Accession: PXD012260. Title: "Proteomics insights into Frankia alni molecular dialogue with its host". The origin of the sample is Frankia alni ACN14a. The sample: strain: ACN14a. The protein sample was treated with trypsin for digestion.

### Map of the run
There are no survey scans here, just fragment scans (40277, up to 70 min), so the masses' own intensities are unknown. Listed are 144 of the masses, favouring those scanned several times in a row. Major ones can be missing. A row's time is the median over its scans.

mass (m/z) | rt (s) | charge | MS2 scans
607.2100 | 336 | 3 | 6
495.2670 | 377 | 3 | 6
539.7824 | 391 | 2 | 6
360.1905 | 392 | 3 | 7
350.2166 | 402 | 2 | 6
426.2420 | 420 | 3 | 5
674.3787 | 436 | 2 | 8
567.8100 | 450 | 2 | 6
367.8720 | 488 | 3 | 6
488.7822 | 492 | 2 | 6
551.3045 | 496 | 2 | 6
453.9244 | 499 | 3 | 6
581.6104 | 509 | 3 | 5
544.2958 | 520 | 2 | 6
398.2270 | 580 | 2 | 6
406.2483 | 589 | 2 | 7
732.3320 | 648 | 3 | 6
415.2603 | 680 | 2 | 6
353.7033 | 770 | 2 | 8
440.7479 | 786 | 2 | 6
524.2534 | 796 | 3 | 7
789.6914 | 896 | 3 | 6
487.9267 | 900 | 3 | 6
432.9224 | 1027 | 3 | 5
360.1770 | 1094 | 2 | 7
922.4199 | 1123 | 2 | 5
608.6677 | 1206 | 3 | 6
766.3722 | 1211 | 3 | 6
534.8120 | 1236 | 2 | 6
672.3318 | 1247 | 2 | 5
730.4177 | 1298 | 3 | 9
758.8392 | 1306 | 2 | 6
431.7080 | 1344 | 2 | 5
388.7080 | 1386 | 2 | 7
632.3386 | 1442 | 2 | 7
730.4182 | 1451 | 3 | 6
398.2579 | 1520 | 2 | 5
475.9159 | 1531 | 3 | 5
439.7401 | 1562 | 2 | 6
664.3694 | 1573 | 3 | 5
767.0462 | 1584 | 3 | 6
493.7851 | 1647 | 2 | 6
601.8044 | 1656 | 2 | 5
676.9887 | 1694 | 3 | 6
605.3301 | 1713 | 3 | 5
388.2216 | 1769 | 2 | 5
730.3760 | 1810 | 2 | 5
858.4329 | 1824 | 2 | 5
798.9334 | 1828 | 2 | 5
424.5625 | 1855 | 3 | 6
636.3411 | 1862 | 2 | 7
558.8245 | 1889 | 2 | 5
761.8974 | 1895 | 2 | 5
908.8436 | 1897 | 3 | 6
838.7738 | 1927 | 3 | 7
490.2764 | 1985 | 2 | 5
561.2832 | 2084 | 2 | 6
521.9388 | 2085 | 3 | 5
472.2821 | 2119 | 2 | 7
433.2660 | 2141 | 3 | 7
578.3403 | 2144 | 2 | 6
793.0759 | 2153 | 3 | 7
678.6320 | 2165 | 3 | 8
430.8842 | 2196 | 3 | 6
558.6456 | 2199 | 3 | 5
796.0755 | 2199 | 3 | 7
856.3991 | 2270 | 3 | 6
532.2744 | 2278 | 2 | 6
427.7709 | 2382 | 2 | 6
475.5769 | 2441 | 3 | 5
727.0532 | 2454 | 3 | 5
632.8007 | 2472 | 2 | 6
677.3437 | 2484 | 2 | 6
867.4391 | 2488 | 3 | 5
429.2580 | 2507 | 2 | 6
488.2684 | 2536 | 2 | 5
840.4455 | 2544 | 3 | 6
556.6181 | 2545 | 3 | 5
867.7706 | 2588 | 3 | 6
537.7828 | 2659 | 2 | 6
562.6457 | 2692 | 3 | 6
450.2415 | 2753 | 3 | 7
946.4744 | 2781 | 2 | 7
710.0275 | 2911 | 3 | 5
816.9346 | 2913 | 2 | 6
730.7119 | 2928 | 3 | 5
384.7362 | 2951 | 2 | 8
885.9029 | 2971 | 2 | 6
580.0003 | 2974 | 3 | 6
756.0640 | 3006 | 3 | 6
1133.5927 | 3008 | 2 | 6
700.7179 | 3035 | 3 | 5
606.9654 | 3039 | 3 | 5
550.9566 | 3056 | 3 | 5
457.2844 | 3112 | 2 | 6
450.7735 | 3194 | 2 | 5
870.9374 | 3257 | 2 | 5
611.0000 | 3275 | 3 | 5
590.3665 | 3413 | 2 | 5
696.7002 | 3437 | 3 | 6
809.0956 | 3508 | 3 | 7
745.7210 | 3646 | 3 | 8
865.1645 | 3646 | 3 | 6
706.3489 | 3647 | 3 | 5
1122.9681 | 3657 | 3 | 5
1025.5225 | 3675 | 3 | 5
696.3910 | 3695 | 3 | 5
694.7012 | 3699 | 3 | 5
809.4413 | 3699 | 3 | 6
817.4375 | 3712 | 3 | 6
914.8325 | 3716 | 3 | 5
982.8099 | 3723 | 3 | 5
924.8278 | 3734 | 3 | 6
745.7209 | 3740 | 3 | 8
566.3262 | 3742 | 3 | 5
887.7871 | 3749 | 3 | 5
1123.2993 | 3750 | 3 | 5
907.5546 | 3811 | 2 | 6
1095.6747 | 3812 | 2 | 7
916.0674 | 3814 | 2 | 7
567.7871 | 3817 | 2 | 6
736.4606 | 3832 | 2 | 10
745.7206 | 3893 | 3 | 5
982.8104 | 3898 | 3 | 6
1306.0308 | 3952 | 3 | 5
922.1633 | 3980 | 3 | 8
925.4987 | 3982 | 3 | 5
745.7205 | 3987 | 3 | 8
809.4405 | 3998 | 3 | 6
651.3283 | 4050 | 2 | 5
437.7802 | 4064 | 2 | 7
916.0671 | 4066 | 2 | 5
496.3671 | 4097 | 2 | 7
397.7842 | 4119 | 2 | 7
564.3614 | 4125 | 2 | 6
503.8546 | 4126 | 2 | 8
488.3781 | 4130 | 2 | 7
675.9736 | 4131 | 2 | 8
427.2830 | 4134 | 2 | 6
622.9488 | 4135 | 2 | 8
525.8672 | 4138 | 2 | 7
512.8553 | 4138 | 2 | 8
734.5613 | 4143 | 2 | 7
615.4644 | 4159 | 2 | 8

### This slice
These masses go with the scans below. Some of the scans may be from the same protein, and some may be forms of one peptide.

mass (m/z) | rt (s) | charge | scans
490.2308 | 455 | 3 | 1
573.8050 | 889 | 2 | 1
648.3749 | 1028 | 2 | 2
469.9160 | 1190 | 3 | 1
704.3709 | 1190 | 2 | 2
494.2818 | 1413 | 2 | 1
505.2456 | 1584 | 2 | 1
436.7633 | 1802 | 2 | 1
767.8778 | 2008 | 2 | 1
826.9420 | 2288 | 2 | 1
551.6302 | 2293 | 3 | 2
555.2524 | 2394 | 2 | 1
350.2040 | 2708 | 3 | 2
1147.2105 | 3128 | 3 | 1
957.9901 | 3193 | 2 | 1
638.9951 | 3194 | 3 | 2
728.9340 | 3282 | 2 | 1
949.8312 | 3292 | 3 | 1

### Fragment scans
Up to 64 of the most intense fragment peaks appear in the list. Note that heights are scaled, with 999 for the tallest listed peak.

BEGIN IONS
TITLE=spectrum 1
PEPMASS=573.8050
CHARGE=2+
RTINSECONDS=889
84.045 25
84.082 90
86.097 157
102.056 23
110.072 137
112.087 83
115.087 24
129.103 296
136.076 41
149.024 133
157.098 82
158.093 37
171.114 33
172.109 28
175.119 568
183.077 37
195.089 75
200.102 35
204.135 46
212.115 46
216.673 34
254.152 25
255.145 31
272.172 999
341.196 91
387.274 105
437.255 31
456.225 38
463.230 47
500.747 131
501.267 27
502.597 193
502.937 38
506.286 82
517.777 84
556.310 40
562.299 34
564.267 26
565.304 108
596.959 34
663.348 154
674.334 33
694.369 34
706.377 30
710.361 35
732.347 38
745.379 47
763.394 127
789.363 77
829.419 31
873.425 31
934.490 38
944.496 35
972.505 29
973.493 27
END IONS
Proposed sequence: GVNGRPEYVR [99%]
Explained peaks: 175.119 -> y1; 129.103 -> a2; 663.348 -> y5; 112.087 -> imm(R-NH3); 157.098 -> b2; 136.076 -> imm(Y); 158.093 -> y1-NH3; 710.361 -> b7; 437.255 -> y3; 873.425 -> b8; 973.493 -> y8-NH3; 84.045 -> imm(E-H2O); 102.056 -> imm(E)

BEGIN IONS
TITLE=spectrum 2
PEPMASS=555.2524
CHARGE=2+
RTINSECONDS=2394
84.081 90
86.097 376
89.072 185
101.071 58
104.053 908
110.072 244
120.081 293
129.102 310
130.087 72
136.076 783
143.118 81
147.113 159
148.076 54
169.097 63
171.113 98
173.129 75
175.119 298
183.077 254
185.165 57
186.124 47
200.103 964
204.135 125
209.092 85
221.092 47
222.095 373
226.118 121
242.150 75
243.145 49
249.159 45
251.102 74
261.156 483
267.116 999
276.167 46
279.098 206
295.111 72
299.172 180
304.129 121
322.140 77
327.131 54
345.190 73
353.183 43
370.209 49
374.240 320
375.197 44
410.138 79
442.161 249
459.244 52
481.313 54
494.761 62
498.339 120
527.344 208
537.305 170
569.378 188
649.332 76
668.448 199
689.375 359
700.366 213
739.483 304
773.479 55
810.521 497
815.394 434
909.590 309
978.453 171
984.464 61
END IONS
Proposed sequence: MYDYYLGGK [99%]
Explained peaks: 267.116 -> a2; 104.053 -> imm(M); 136.076 -> imm(Y); 261.156 -> y3; 815.394 -> y7; 86.097 -> imm(L/I); 374.240 -> y4; 129.102 -> y1-H2O; 442.161 -> internal YDY; 700.366 -> y6; 279.098 -> internal YD; 978.453 -> y8; 537.305 -> y5; 147.113 -> y1; 204.135 -> y2; 171.113 -> internal LG; 84.081 -> imm(K-NH3); 143.118 -> internal LG-CO; 410.138 -> b3; 251.102 -> internal YD-CO; 295.111 -> b2; 130.087 -> y1-NH3; 243.145 -> y3-H2O; 186.124 -> y2-H2O

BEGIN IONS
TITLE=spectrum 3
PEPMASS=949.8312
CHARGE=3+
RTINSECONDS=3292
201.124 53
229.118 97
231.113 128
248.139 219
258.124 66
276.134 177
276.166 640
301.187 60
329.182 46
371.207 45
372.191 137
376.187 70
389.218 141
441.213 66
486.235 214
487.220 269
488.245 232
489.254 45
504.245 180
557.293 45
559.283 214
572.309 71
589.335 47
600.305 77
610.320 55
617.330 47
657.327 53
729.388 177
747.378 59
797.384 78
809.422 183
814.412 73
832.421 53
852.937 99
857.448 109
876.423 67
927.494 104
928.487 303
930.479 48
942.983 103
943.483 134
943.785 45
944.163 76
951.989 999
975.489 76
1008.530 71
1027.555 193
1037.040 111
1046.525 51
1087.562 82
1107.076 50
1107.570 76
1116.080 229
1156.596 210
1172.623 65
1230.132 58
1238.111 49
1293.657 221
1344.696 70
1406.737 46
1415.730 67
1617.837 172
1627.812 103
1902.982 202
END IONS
Proposed sequence: QFLDIGTGIPTSPNLHEVAQGIAPDTR [50%]; else QFLDIGTGIPTSPNLHEVAQAVAPDTR [35%]
Explained peaks (top candidate): 951.989 -> y18^2+; 276.166 -> y2; 928.487 -> y9; 487.220 -> b4-NH3; 488.245 -> y4; 1116.080 -> y22^2+; 1293.657 -> y12; 248.139 -> a2; 486.235 -> b4-H2O; 559.283 -> y5; 1156.596 -> y11; 1902.982 -> y18; 1027.555 -> y10; 809.422 -> y15^2+; 504.245 -> b4; 276.134 -> b2; 729.388 -> y7; 1617.837 -> y15; 389.218 -> b3; 372.191 -> b3-NH3; 943.483 -> y18-NH3^2+; 1037.040 -> y20^2+; 857.448 -> y8; 927.494 -> b9-H2O; 942.983 -> y18-H2O^2+; 852.937 -> y16^2+; 229.118 -> internal LD; 1087.562 -> y21^2+; 600.305 -> b5-NH3; 1107.570 -> y22-NH3^2+; 814.412 -> b8-H2O; 1008.530 -> y19^2+; 376.187 -> internal FLD; 258.124 -> b2-H2O; 1172.623 -> y23^2+; 1230.132 -> y24^2+; 610.320 -> internal PTSPNL; 657.327 -> b6-NH3; 832.421 -> b8; 201.124 -> internal LD-CO; 1107.076 -> y22-H2O^2+; 617.330 -> b5; 589.335 -> a5; 329.182 -> internal IGTG; 1406.737 -> y13; 371.207 -> b3-H2O

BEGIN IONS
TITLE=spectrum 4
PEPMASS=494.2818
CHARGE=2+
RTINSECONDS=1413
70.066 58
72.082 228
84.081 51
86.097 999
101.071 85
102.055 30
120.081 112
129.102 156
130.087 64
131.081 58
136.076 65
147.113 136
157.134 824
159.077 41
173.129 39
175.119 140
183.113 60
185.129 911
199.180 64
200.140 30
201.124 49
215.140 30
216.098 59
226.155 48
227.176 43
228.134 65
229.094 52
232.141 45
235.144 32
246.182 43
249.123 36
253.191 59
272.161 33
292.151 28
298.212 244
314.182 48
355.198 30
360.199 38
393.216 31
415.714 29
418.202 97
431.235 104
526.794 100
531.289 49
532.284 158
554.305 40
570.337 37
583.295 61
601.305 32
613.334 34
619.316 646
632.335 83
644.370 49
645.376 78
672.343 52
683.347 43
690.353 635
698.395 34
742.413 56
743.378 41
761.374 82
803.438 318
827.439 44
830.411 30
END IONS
Proposed sequence: ALLASTAQGR [99%]
Explained peaks: 86.097 -> imm(L/I); 185.129 -> b2; 157.134 -> a2; 619.316 -> y6; 690.353 -> y7; 803.438 -> y8; 298.212 -> b3; 532.284 -> y5; 175.119 -> y1; 431.235 -> y4; 101.071 -> imm(Q); 199.180 -> internal LL-CO; 131.081 -> internal AS-CO; 672.343 -> y7-H2O; 232.141 -> y2; 227.176 -> internal LL; 159.077 -> internal AS; 360.199 -> y3; 272.161 -> internal LAS; 601.305 -> y6-H2O; 393.216 -> y8-H2O^2+

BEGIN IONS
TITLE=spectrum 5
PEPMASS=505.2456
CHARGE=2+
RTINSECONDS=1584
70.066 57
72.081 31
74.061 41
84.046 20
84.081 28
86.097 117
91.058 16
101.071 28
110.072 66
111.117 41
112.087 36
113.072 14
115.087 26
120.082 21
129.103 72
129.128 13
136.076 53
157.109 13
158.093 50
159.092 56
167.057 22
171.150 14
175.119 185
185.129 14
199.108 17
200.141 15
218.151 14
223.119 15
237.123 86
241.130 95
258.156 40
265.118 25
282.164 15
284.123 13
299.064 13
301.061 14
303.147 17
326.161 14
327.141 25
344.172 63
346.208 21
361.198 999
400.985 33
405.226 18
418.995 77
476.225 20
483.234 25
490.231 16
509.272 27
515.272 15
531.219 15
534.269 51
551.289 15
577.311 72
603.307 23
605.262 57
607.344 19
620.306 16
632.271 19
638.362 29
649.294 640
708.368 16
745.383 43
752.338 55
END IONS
Proposed sequence: TRFEDWR [99%]
Explained peaks: 361.198 -> y2; 649.294 -> b5; 175.119 -> y1; 241.130 -> b2-NH3; 344.172 -> y2-NH3; 605.262 -> y4; 159.092 -> imm(W); 752.338 -> y5; 534.269 -> b4; 158.093 -> y1-NH3; 74.061 -> a1; 258.156 -> b2; 112.087 -> imm(R-NH3); 120.082 -> imm(F); 84.046 -> imm(E-H2O); 476.225 -> y3; 632.271 -> b5-NH3; 405.226 -> b3; 157.109 -> y1-H2O

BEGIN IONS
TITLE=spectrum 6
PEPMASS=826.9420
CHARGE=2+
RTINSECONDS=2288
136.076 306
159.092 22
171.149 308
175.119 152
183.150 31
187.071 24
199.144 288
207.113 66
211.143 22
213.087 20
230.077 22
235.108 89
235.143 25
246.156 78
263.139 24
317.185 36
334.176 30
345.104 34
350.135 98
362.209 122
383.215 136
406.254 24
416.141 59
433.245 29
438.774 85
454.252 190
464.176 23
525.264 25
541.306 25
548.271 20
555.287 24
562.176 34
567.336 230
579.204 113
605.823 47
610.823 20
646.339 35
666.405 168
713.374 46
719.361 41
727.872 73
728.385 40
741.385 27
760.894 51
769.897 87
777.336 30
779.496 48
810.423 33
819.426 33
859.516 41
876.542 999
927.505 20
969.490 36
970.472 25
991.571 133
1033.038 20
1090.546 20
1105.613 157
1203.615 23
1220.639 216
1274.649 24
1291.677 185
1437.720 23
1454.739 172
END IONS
Proposed sequence: VVYADNDPIVLAHAR [99%]
Explained peaks: 876.542 -> y8; 171.149 -> a2; 136.076 -> imm(Y); 199.144 -> b2; 567.336 -> y5; 1220.639 -> y11; 454.252 -> y4; 1291.677 -> y12; 1454.739 -> y13; 666.405 -> y6; 1105.613 -> y10; 175.119 -> y1; 383.215 -> y3; 991.571 -> y9; 362.209 -> b3; 350.135 -> internal YAD; 235.108 -> internal YA; 438.774 -> y8^2+; 246.156 -> y2; 727.872 -> y13^2+; 207.113 -> internal YA-CO; 416.141 -> internal ADND; 779.496 -> y7; 859.516 -> y8-NH3; 719.361 -> y13-NH3^2+; 646.339 -> y12^2+; 345.104 -> internal DND; 183.150 -> internal PI-CO; 334.176 -> internal VYA; 777.336 -> b7; 433.245 -> b4; 235.143 -> internal VY-CO; 187.071 -> internal AD; 263.139 -> internal VY; 1274.649 -> y12-NH3; 1437.720 -> y13-NH3; 464.176 -> internal YADN; 1203.615 -> y11-NH3; 211.143 -> internal PI; 230.077 -> internal DN; 610.823 -> y11^2+; 213.087 -> internal DP; 548.271 -> b5

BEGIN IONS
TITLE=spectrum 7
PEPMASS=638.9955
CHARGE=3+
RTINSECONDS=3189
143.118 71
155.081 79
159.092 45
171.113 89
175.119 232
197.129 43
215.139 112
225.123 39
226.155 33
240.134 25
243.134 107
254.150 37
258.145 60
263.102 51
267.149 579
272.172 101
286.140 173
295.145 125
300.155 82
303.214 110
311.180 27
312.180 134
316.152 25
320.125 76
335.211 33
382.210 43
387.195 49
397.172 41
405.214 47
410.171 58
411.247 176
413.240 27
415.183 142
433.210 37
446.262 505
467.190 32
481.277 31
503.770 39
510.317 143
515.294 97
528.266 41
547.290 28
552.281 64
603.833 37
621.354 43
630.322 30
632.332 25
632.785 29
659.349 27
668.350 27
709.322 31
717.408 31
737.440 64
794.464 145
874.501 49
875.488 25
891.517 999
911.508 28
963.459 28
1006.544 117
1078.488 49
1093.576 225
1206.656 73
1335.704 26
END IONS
Proposed sequence: FFDGLELSDPGVQVVHR [99%]
Explained peaks: 891.517 -> y8; 267.149 -> a2; 446.262 -> y8^2+; 175.119 -> y1; 1093.576 -> y10; 411.247 -> y3; 286.140 -> internal DGL; 794.464 -> y7; 510.317 -> y4; 415.183 -> internal DGLE; 312.180 -> y2; 295.145 -> b2; 1006.544 -> y9; 215.139 -> internal LE-CO; 243.134 -> internal LE; 171.113 -> internal GL; 300.155 -> internal GLE; 155.081 -> internal PG; 320.125 -> internal FDG; 1206.656 -> y11; 143.118 -> internal GL-CO; 737.440 -> y6; 410.171 -> b3; 263.102 -> internal FD; 382.210 -> internal PGVQ; 225.123 -> internal LE-H2O; 503.770 -> y9^2+; 433.210 -> internal FDGL; 254.150 -> internal PGV; 603.833 -> y11^2+; 467.190 -> b4; 709.322 -> b6; 481.277 -> internal PGVQV; 547.290 -> y10^2+; 668.350 -> y12^2+; 311.180 -> y5-NH3^2+; 413.240 -> internal GLEL; 659.349 -> y12-H2O^2+; 1335.704 -> y12; 316.152 -> internal LSD

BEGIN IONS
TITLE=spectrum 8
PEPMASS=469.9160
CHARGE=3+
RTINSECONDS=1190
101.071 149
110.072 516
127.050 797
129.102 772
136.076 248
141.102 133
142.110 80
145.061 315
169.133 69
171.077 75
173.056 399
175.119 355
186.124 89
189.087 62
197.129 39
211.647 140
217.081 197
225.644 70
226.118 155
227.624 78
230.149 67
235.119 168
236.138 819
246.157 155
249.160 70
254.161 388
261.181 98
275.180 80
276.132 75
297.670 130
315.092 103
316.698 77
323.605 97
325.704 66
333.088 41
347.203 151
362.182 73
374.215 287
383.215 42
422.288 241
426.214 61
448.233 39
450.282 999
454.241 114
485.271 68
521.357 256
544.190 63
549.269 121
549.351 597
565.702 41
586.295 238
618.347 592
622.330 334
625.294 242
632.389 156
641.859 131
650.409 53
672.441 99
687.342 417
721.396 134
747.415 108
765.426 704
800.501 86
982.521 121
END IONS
Proposed sequence: GDPRPVVTDPQAR [99%]
Explained peaks: 450.282 -> internal PRPV; 236.138 -> y4^2+; 549.351 -> internal PRPVV; 618.347 -> y11^2+; 687.342 -> y6; 173.056 -> b2; 175.119 -> y1; 622.330 -> b6; 145.061 -> a2; 374.215 -> y3; 586.295 -> y5; 246.157 -> y2; 101.071 -> imm(Q); 721.396 -> b7; 454.241 -> y4-NH3; 227.624 -> y4-NH3^2+; 426.214 -> b4

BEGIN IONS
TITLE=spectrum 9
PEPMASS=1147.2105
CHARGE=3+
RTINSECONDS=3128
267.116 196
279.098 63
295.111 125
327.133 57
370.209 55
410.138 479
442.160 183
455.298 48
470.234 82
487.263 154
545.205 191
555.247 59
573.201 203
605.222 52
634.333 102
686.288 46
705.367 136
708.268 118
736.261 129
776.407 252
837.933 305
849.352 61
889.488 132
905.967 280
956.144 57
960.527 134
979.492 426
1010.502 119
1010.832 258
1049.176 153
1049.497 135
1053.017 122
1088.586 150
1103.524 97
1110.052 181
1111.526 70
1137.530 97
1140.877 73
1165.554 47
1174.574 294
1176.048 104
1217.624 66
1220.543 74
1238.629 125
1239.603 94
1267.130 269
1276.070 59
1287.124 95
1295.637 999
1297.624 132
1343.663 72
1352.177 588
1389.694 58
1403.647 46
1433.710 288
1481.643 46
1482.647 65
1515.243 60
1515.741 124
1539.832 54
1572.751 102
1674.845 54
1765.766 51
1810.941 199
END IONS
Proposed sequence: MYDYYLGGKENFPADRETAEQAIAAFPNTR at M+1 [99%]
Explained peaks: 1295.637 -> y24^2+; 1352.177 -> y25^2+; 410.138 -> b3; 979.492 -> y18^2+; 837.933 -> y15^2+; 1174.574 -> y21^2+; 1433.710 -> y26^2+; 1267.130 -> y23^2+; 1010.832 -> y27^3+ M+1; 776.407 -> y7; 573.201 -> b4; 267.116 -> a2; 545.205 -> a4; 442.160 -> internal YDY; 1110.052 -> y20^2+; 487.263 -> y4; 1088.586 -> y10; 705.367 -> y6; 960.527 -> y9; 889.488 -> y8; 736.261 -> b5; 295.111 -> b2; 1238.629 -> y22^2+; 1515.741 -> y27^2+ M+1; 1053.017 -> y19^2+; 1010.502 -> y27^3+; 708.268 -> a5; 1572.751 -> y28^2+; 634.333 -> y5; 1287.124 -> y24-NH3^2+; 470.234 -> y4-NH3; 1220.543 -> b10; 1140.877 -> precursor-H2O^3+; 1343.663 -> y25-NH3^2+; 1217.624 -> y11; 1482.647 -> b12 M+1; 279.098 -> internal YD; 849.352 -> b6; 1515.243 -> y27^2+; 555.247 -> internal DYYL; 327.133 -> internal YY; 1674.845 -> y15; 605.222 -> internal YDYY; 1165.554 -> y21-H2O^2+; 1481.643 -> b12

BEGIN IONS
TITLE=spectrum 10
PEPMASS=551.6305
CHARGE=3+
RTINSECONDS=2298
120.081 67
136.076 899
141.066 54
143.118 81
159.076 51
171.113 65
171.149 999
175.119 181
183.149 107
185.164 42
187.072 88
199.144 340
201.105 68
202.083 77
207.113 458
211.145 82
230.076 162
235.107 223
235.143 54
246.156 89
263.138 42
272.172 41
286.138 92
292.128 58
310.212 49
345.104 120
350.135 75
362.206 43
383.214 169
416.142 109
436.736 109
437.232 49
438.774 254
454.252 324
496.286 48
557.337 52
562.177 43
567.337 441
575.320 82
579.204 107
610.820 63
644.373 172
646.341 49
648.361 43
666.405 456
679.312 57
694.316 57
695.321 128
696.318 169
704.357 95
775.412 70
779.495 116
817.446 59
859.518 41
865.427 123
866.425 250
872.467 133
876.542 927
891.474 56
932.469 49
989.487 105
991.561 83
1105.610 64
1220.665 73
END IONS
Same neutral mass as scan 6, in a different charge state and at about the same time. Shared peaks include scan 6's y6, y7, y8, y8^2+, y9, y10, y11^2+ and y12^2+.
Proposed sequence: VVYADNDPIVLAHAR [99%]
Explained peaks: 171.149 -> a2; 876.542 -> y8; 136.076 -> imm(Y); 207.113 -> internal YA-CO; 666.405 -> y6; 567.337 -> y5; 199.144 -> b2; 454.252 -> y4; 438.774 -> y8^2+; 235.107 -> internal YA; 175.119 -> y1; 383.214 -> y3; 230.076 -> internal DN; 345.104 -> internal DND; 779.495 -> y7; 416.142 -> internal ADND; 183.149 -> internal PI-CO; 704.357 -> b13^2+; 246.156 -> y2; 187.072 -> internal AD; 991.561 -> y9; 211.145 -> internal PI; 202.083 -> internal DN-CO; 350.135 -> internal YAD; 1105.610 -> y10; 610.820 -> y11^2+; 235.143 -> internal VY-CO; 159.076 -> internal AD-CO; 310.212 -> internal PIV; 646.341 -> y12^2+; 496.286 -> y9^2+; 362.206 -> b3; 263.138 -> internal VY; 859.518 -> y8-NH3

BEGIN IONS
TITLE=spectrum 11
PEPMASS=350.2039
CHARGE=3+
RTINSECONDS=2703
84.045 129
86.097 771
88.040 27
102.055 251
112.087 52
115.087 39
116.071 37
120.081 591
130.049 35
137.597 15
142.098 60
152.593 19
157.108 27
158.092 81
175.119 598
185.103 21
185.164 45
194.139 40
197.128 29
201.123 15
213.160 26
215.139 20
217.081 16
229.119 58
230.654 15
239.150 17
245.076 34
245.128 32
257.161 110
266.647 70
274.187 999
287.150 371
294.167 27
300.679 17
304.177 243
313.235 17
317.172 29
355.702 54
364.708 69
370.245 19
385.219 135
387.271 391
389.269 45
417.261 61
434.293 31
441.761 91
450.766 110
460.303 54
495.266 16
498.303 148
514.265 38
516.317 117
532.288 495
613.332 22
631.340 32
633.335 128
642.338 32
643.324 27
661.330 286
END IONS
Proposed sequence: FRLDELVR at M+1 [99%]
Explained peaks: 274.187 -> y2; 86.097 -> imm(L/I); 175.119 -> y1; 120.081 -> imm(F); 532.288 -> b4; 387.271 -> y3; 287.150 -> b2-NH3; 661.330 -> b5; 102.055 -> imm(E); 304.177 -> b2; 498.303 -> y4-H2O; 385.219 -> internal RLD; 84.045 -> imm(E-H2O); 633.335 -> a5; 516.317 -> y4; 257.161 -> y2-NH3; 450.766 -> y7^2+; 441.761 -> y7-H2O^2+; 158.092 -> y1-NH3; 266.647 -> b4^2+; 417.261 -> b3; 229.119 -> internal LD; 112.087 -> imm(R-NH3); 389.269 -> a3; 185.164 -> internal LV-CO; 194.139 -> y3^2+; 514.265 -> internal RLDE; 245.076 -> internal DE; 631.340 -> y5; 88.040 -> imm(D); 157.108 -> y1-H2O; 643.324 -> b5-H2O; 213.160 -> internal LV; 613.332 -> y5-H2O; 370.245 -> y3-NH3; 152.593 -> b2^2+; 217.081 -> internal DE-CO; 201.123 -> internal LD-CO; 137.597 -> y2^2+

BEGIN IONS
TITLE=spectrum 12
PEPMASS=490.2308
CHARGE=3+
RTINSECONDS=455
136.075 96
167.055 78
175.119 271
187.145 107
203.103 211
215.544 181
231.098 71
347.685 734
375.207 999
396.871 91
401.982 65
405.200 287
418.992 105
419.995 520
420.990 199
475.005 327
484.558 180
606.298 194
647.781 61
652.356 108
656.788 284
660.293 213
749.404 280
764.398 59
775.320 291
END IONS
Proposed sequence: RATESDDAYRER [90%]
Explained peaks: 347.685 -> y5^2+; 775.320 -> b7; 405.200 -> y6^2+; 656.788 -> y11^2+; 175.119 -> y1; 660.293 -> b6; 203.103 -> internal TE-CO; 606.298 -> y4-NH3; 484.558 -> precursor-NH3^3+; 136.075 -> imm(Y); 231.098 -> internal TE; 647.781 -> b11^2+

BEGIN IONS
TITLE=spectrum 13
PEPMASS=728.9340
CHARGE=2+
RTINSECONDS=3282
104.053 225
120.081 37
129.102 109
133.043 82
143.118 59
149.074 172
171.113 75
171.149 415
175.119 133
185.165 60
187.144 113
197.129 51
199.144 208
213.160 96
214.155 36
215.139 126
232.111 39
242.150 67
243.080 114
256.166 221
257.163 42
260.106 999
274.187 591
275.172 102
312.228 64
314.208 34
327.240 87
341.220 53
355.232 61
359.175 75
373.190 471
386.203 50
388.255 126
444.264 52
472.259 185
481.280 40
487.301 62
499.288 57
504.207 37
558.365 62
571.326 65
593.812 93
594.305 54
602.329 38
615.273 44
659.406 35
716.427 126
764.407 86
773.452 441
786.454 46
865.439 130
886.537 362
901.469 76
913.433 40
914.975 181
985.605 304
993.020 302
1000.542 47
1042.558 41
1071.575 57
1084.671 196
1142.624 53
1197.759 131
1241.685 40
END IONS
Proposed sequence: MQIVVIGGTGLIGAK [99%]
Explained peaks: 260.106 -> b2; 373.190 -> b3; 773.452 -> y9; 171.149 -> internal VV-CO; 886.537 -> y10; 985.605 -> y11; 104.053 -> imm(M); 199.144 -> internal VV; 1084.671 -> y12; 472.259 -> b4; 1197.759 -> y13; 716.427 -> y8; 388.255 -> y4; 243.080 -> b2-NH3; 129.102 -> y1-H2O; 275.172 -> y3; 213.160 -> internal IV; 171.113 -> internal IG; 242.150 -> internal QI; 571.326 -> b5; 312.228 -> internal IVV; 558.365 -> y6; 355.232 -> internal LIGA; 185.165 -> internal IV-CO; 143.118 -> internal IG-CO; 341.220 -> internal QIV; 444.264 -> a4; 257.163 -> y3-H2O; 232.111 -> a2; 214.155 -> internal QI-CO; 659.406 -> y7
Further peaks fit a co-eluting peptide: TIVAAVDAIDAGIAR/2 at m/z 728.41, with 175.119 -> y1; 215.139 -> b2; 314.208 -> b3; 487.301 -> y5; 602.329 -> y6; 901.469 -> y9; 1000.542 -> y10; 1071.575 -> y11; 1142.624 -> y12; 1241.685 -> y13

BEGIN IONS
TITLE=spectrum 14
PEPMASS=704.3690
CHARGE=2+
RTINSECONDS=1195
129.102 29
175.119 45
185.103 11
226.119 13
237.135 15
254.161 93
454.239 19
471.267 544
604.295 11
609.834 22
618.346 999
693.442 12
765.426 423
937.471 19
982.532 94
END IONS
Proposed sequence: GDPRPVVTDPQAR [90%]
Explained peaks: 618.346 -> y11^2+; 471.267 -> y4; 982.532 -> y9; 254.161 -> internal PR; 175.119 -> y1; 609.834 -> y11-NH3^2+; 454.239 -> y4-NH3; 937.471 -> b9; 226.119 -> internal PQ

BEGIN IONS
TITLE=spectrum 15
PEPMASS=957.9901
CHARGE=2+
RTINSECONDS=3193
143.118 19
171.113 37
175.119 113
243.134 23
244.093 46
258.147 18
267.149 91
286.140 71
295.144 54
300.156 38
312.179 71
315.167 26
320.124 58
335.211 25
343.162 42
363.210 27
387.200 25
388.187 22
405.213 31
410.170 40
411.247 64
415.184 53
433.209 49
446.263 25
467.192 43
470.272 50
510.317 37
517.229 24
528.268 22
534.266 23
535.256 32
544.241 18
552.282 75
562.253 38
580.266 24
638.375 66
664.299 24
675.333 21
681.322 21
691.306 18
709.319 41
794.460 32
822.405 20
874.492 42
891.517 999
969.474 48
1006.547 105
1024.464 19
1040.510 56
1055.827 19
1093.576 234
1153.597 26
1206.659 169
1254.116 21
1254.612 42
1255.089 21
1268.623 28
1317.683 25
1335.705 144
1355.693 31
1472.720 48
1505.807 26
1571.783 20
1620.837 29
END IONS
The same neutral mass as scan 7, at another charge and at about the same time. Recurring here: scan 7's y4, y7, y8, y8^2+, y9, y10, y11 and y12.
Proposed sequence: FFDGLELSDPGVQVVHR [99%]
Explained peaks: 891.517 -> y8; 1093.576 -> y10; 1206.659 -> y11; 1335.705 -> y12; 175.119 -> y1; 1006.547 -> y9; 267.149 -> a2; 286.140 -> internal DGL; 312.179 -> y2; 638.375 -> y5; 411.247 -> y3; 320.124 -> internal FDG; 295.144 -> b2; 415.184 -> internal DGLE; 433.209 -> internal FDGL; 467.192 -> b4; 874.492 -> y8-NH3; 709.319 -> b6; 410.170 -> b3; 300.156 -> internal GLE; 510.317 -> y4; 171.113 -> internal GL; 794.460 -> y7; 1620.837 -> y15; 1505.807 -> y14; 446.263 -> y8^2+; 1317.683 -> y12-H2O; 243.134 -> internal LE; 681.322 -> a6; 822.405 -> b7; 143.118 -> internal GL-CO; 1024.464 -> b9; 691.306 -> b6-H2O

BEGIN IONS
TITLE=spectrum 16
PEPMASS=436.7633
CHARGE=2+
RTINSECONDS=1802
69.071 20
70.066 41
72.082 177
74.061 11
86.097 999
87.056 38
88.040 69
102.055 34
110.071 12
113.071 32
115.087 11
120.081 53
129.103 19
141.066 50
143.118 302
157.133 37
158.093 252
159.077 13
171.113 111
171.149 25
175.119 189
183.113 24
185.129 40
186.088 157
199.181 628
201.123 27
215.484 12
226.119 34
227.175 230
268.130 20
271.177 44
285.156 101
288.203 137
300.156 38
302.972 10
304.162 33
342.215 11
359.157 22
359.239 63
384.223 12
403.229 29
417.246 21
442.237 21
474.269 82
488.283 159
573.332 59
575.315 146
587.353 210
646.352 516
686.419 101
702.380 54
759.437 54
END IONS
Proposed sequence: ILASAELR [99%]
Explained peaks: 86.097 -> imm(L/I); 199.181 -> a2; 646.352 -> y6; 158.093 -> y1-NH3; 227.175 -> b2; 175.119 -> y1; 488.283 -> y4; 575.315 -> y5; 288.203 -> y2; 759.437 -> y7; 141.066 -> internal AS-H2O; 271.177 -> y2-NH3; 185.129 -> internal LA; 157.133 -> internal LA-CO; 102.055 -> imm(E); 359.157 -> internal ASAE; 417.246 -> y3; 159.077 -> internal AS
Further peaks fit a co-eluting peptide: GIEVAVER/2 at m/z 436.75, with 171.113 -> b2; 300.156 -> b3; 304.162 -> y2; 403.229 -> y3; 474.269 -> y4; 573.332 -> y5; 702.380 -> y6

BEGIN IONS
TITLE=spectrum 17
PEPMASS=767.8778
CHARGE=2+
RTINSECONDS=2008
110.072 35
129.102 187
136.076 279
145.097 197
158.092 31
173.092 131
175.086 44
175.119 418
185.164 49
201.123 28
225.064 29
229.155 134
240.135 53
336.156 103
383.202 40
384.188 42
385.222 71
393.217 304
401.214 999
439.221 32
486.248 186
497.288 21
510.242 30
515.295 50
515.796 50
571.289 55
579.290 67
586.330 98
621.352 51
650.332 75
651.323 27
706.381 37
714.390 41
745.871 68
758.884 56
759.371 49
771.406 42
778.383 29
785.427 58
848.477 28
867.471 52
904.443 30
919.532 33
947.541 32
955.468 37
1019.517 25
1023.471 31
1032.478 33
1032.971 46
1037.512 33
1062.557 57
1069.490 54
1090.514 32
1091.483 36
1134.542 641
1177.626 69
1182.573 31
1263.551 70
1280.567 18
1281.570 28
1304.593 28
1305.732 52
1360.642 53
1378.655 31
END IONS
Proposed sequence: TAYLDADIRDPER [50%]; else TAYLDADLRDPER [50%]
Explained peaks (top candidate): 401.214 -> y3; 1134.542 -> b10; 175.119 -> y1; 393.217 -> y6^2+; 136.076 -> imm(Y); 145.097 -> a2; 486.248 -> y8^2+; 173.092 -> b2; 336.156 -> b3; 385.222 -> internal DIR; 785.427 -> y6; 1069.490 -> y9-NH3; 1360.642 -> b12; 759.371 -> precursor-NH3^2+; 384.188 -> y3-NH3; 383.202 -> y3-H2O; 158.092 -> y1-NH3; 1182.573 -> y10-NH3; 1019.517 -> b9

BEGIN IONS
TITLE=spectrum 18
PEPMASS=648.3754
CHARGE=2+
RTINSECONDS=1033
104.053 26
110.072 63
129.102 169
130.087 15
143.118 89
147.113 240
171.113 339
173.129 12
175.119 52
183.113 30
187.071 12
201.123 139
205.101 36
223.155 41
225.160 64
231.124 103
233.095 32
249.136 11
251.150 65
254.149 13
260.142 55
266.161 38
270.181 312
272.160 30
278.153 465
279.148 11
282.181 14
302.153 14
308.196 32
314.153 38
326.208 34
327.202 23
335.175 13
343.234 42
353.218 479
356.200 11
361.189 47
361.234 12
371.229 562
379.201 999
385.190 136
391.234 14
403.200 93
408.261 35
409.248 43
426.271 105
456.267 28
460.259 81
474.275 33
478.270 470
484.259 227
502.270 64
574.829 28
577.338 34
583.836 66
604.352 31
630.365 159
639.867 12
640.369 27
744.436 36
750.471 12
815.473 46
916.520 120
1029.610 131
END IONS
Proposed sequence: unassigned

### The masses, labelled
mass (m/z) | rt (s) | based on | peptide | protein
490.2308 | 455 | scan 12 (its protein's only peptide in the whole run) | RATESDDAYRER | DNA 3'-5' helicase (Q0REX7) (rests on one peptide)
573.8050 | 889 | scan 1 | GVNGRPEYVR | Aldo/keto reductase (Q0RNB2)
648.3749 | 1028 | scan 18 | no label | -
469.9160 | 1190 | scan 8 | GDPRPVVTDPQAR | NAD(P)-binding domain-containing protein (Q0RJ51)
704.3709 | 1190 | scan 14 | GDPRPVVTDPQAR | NAD(P)-binding domain-containing protein (Q0RJ51)
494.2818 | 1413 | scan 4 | ALLASTAQGR | Methyltransferase (Q0RTM4)
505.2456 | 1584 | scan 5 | TRFEDWR | NAD(P)-binding domain-containing protein (Q0RJ51)
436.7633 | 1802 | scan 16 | ILASAELR | Methyltransferase (Q0RTM4)
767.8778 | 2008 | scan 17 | TAYLDADIRDPER (I or L uncertain) | Methyltransferase (Q0RTM4)
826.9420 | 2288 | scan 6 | VVYADNDPIVLAHAR | Methyltransferase (Q0RTM4)
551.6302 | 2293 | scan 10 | VVYADNDPIVLAHAR | Methyltransferase (Q0RTM4)
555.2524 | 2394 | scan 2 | MYDYYLGGK | Methyltransferase (Q0RTM4)
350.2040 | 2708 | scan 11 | FRLDELVR at M+1 | NAD(P)-binding domain-containing protein (Q0RJ51)
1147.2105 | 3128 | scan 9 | MYDYYLGGKENFPADRETAEQAIAAFPNTR at M+1 | Methyltransferase (Q0RTM4)
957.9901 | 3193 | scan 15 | FFDGLELSDPGVQVVHR | Methyltransferase (Q0RTM4)
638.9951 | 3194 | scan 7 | FFDGLELSDPGVQVVHR | Methyltransferase (Q0RTM4)
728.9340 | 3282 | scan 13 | MQIVVIGGTGLIGAK | NAD(P)-binding domain-containing protein (Q0RJ51)
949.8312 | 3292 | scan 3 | QFLDIGTGIPTSPNLHEVAQGIAPDTR (uncertain) | Methyltransferase (Q0RTM4), if the peptide is right

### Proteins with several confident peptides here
- Scans 2, 4, 6, 7, 9, 10, 15, 16 and 17: 7 peptides of Methyltransferase (FRAAL0399, Q0RTM4). These scans cover residues 49-78, 130-175 and 256-272 of its 297 residues. Scan 3 may belong here too.
- Scans 5, 8, 11, 13 and 14: 4 peptides of NAD(P)-binding domain-containing protein (FRAAL3819, Q0RJ51). These scans cover residues 1-15, 190-197, 204-216 and 238-244 of its 253 residues.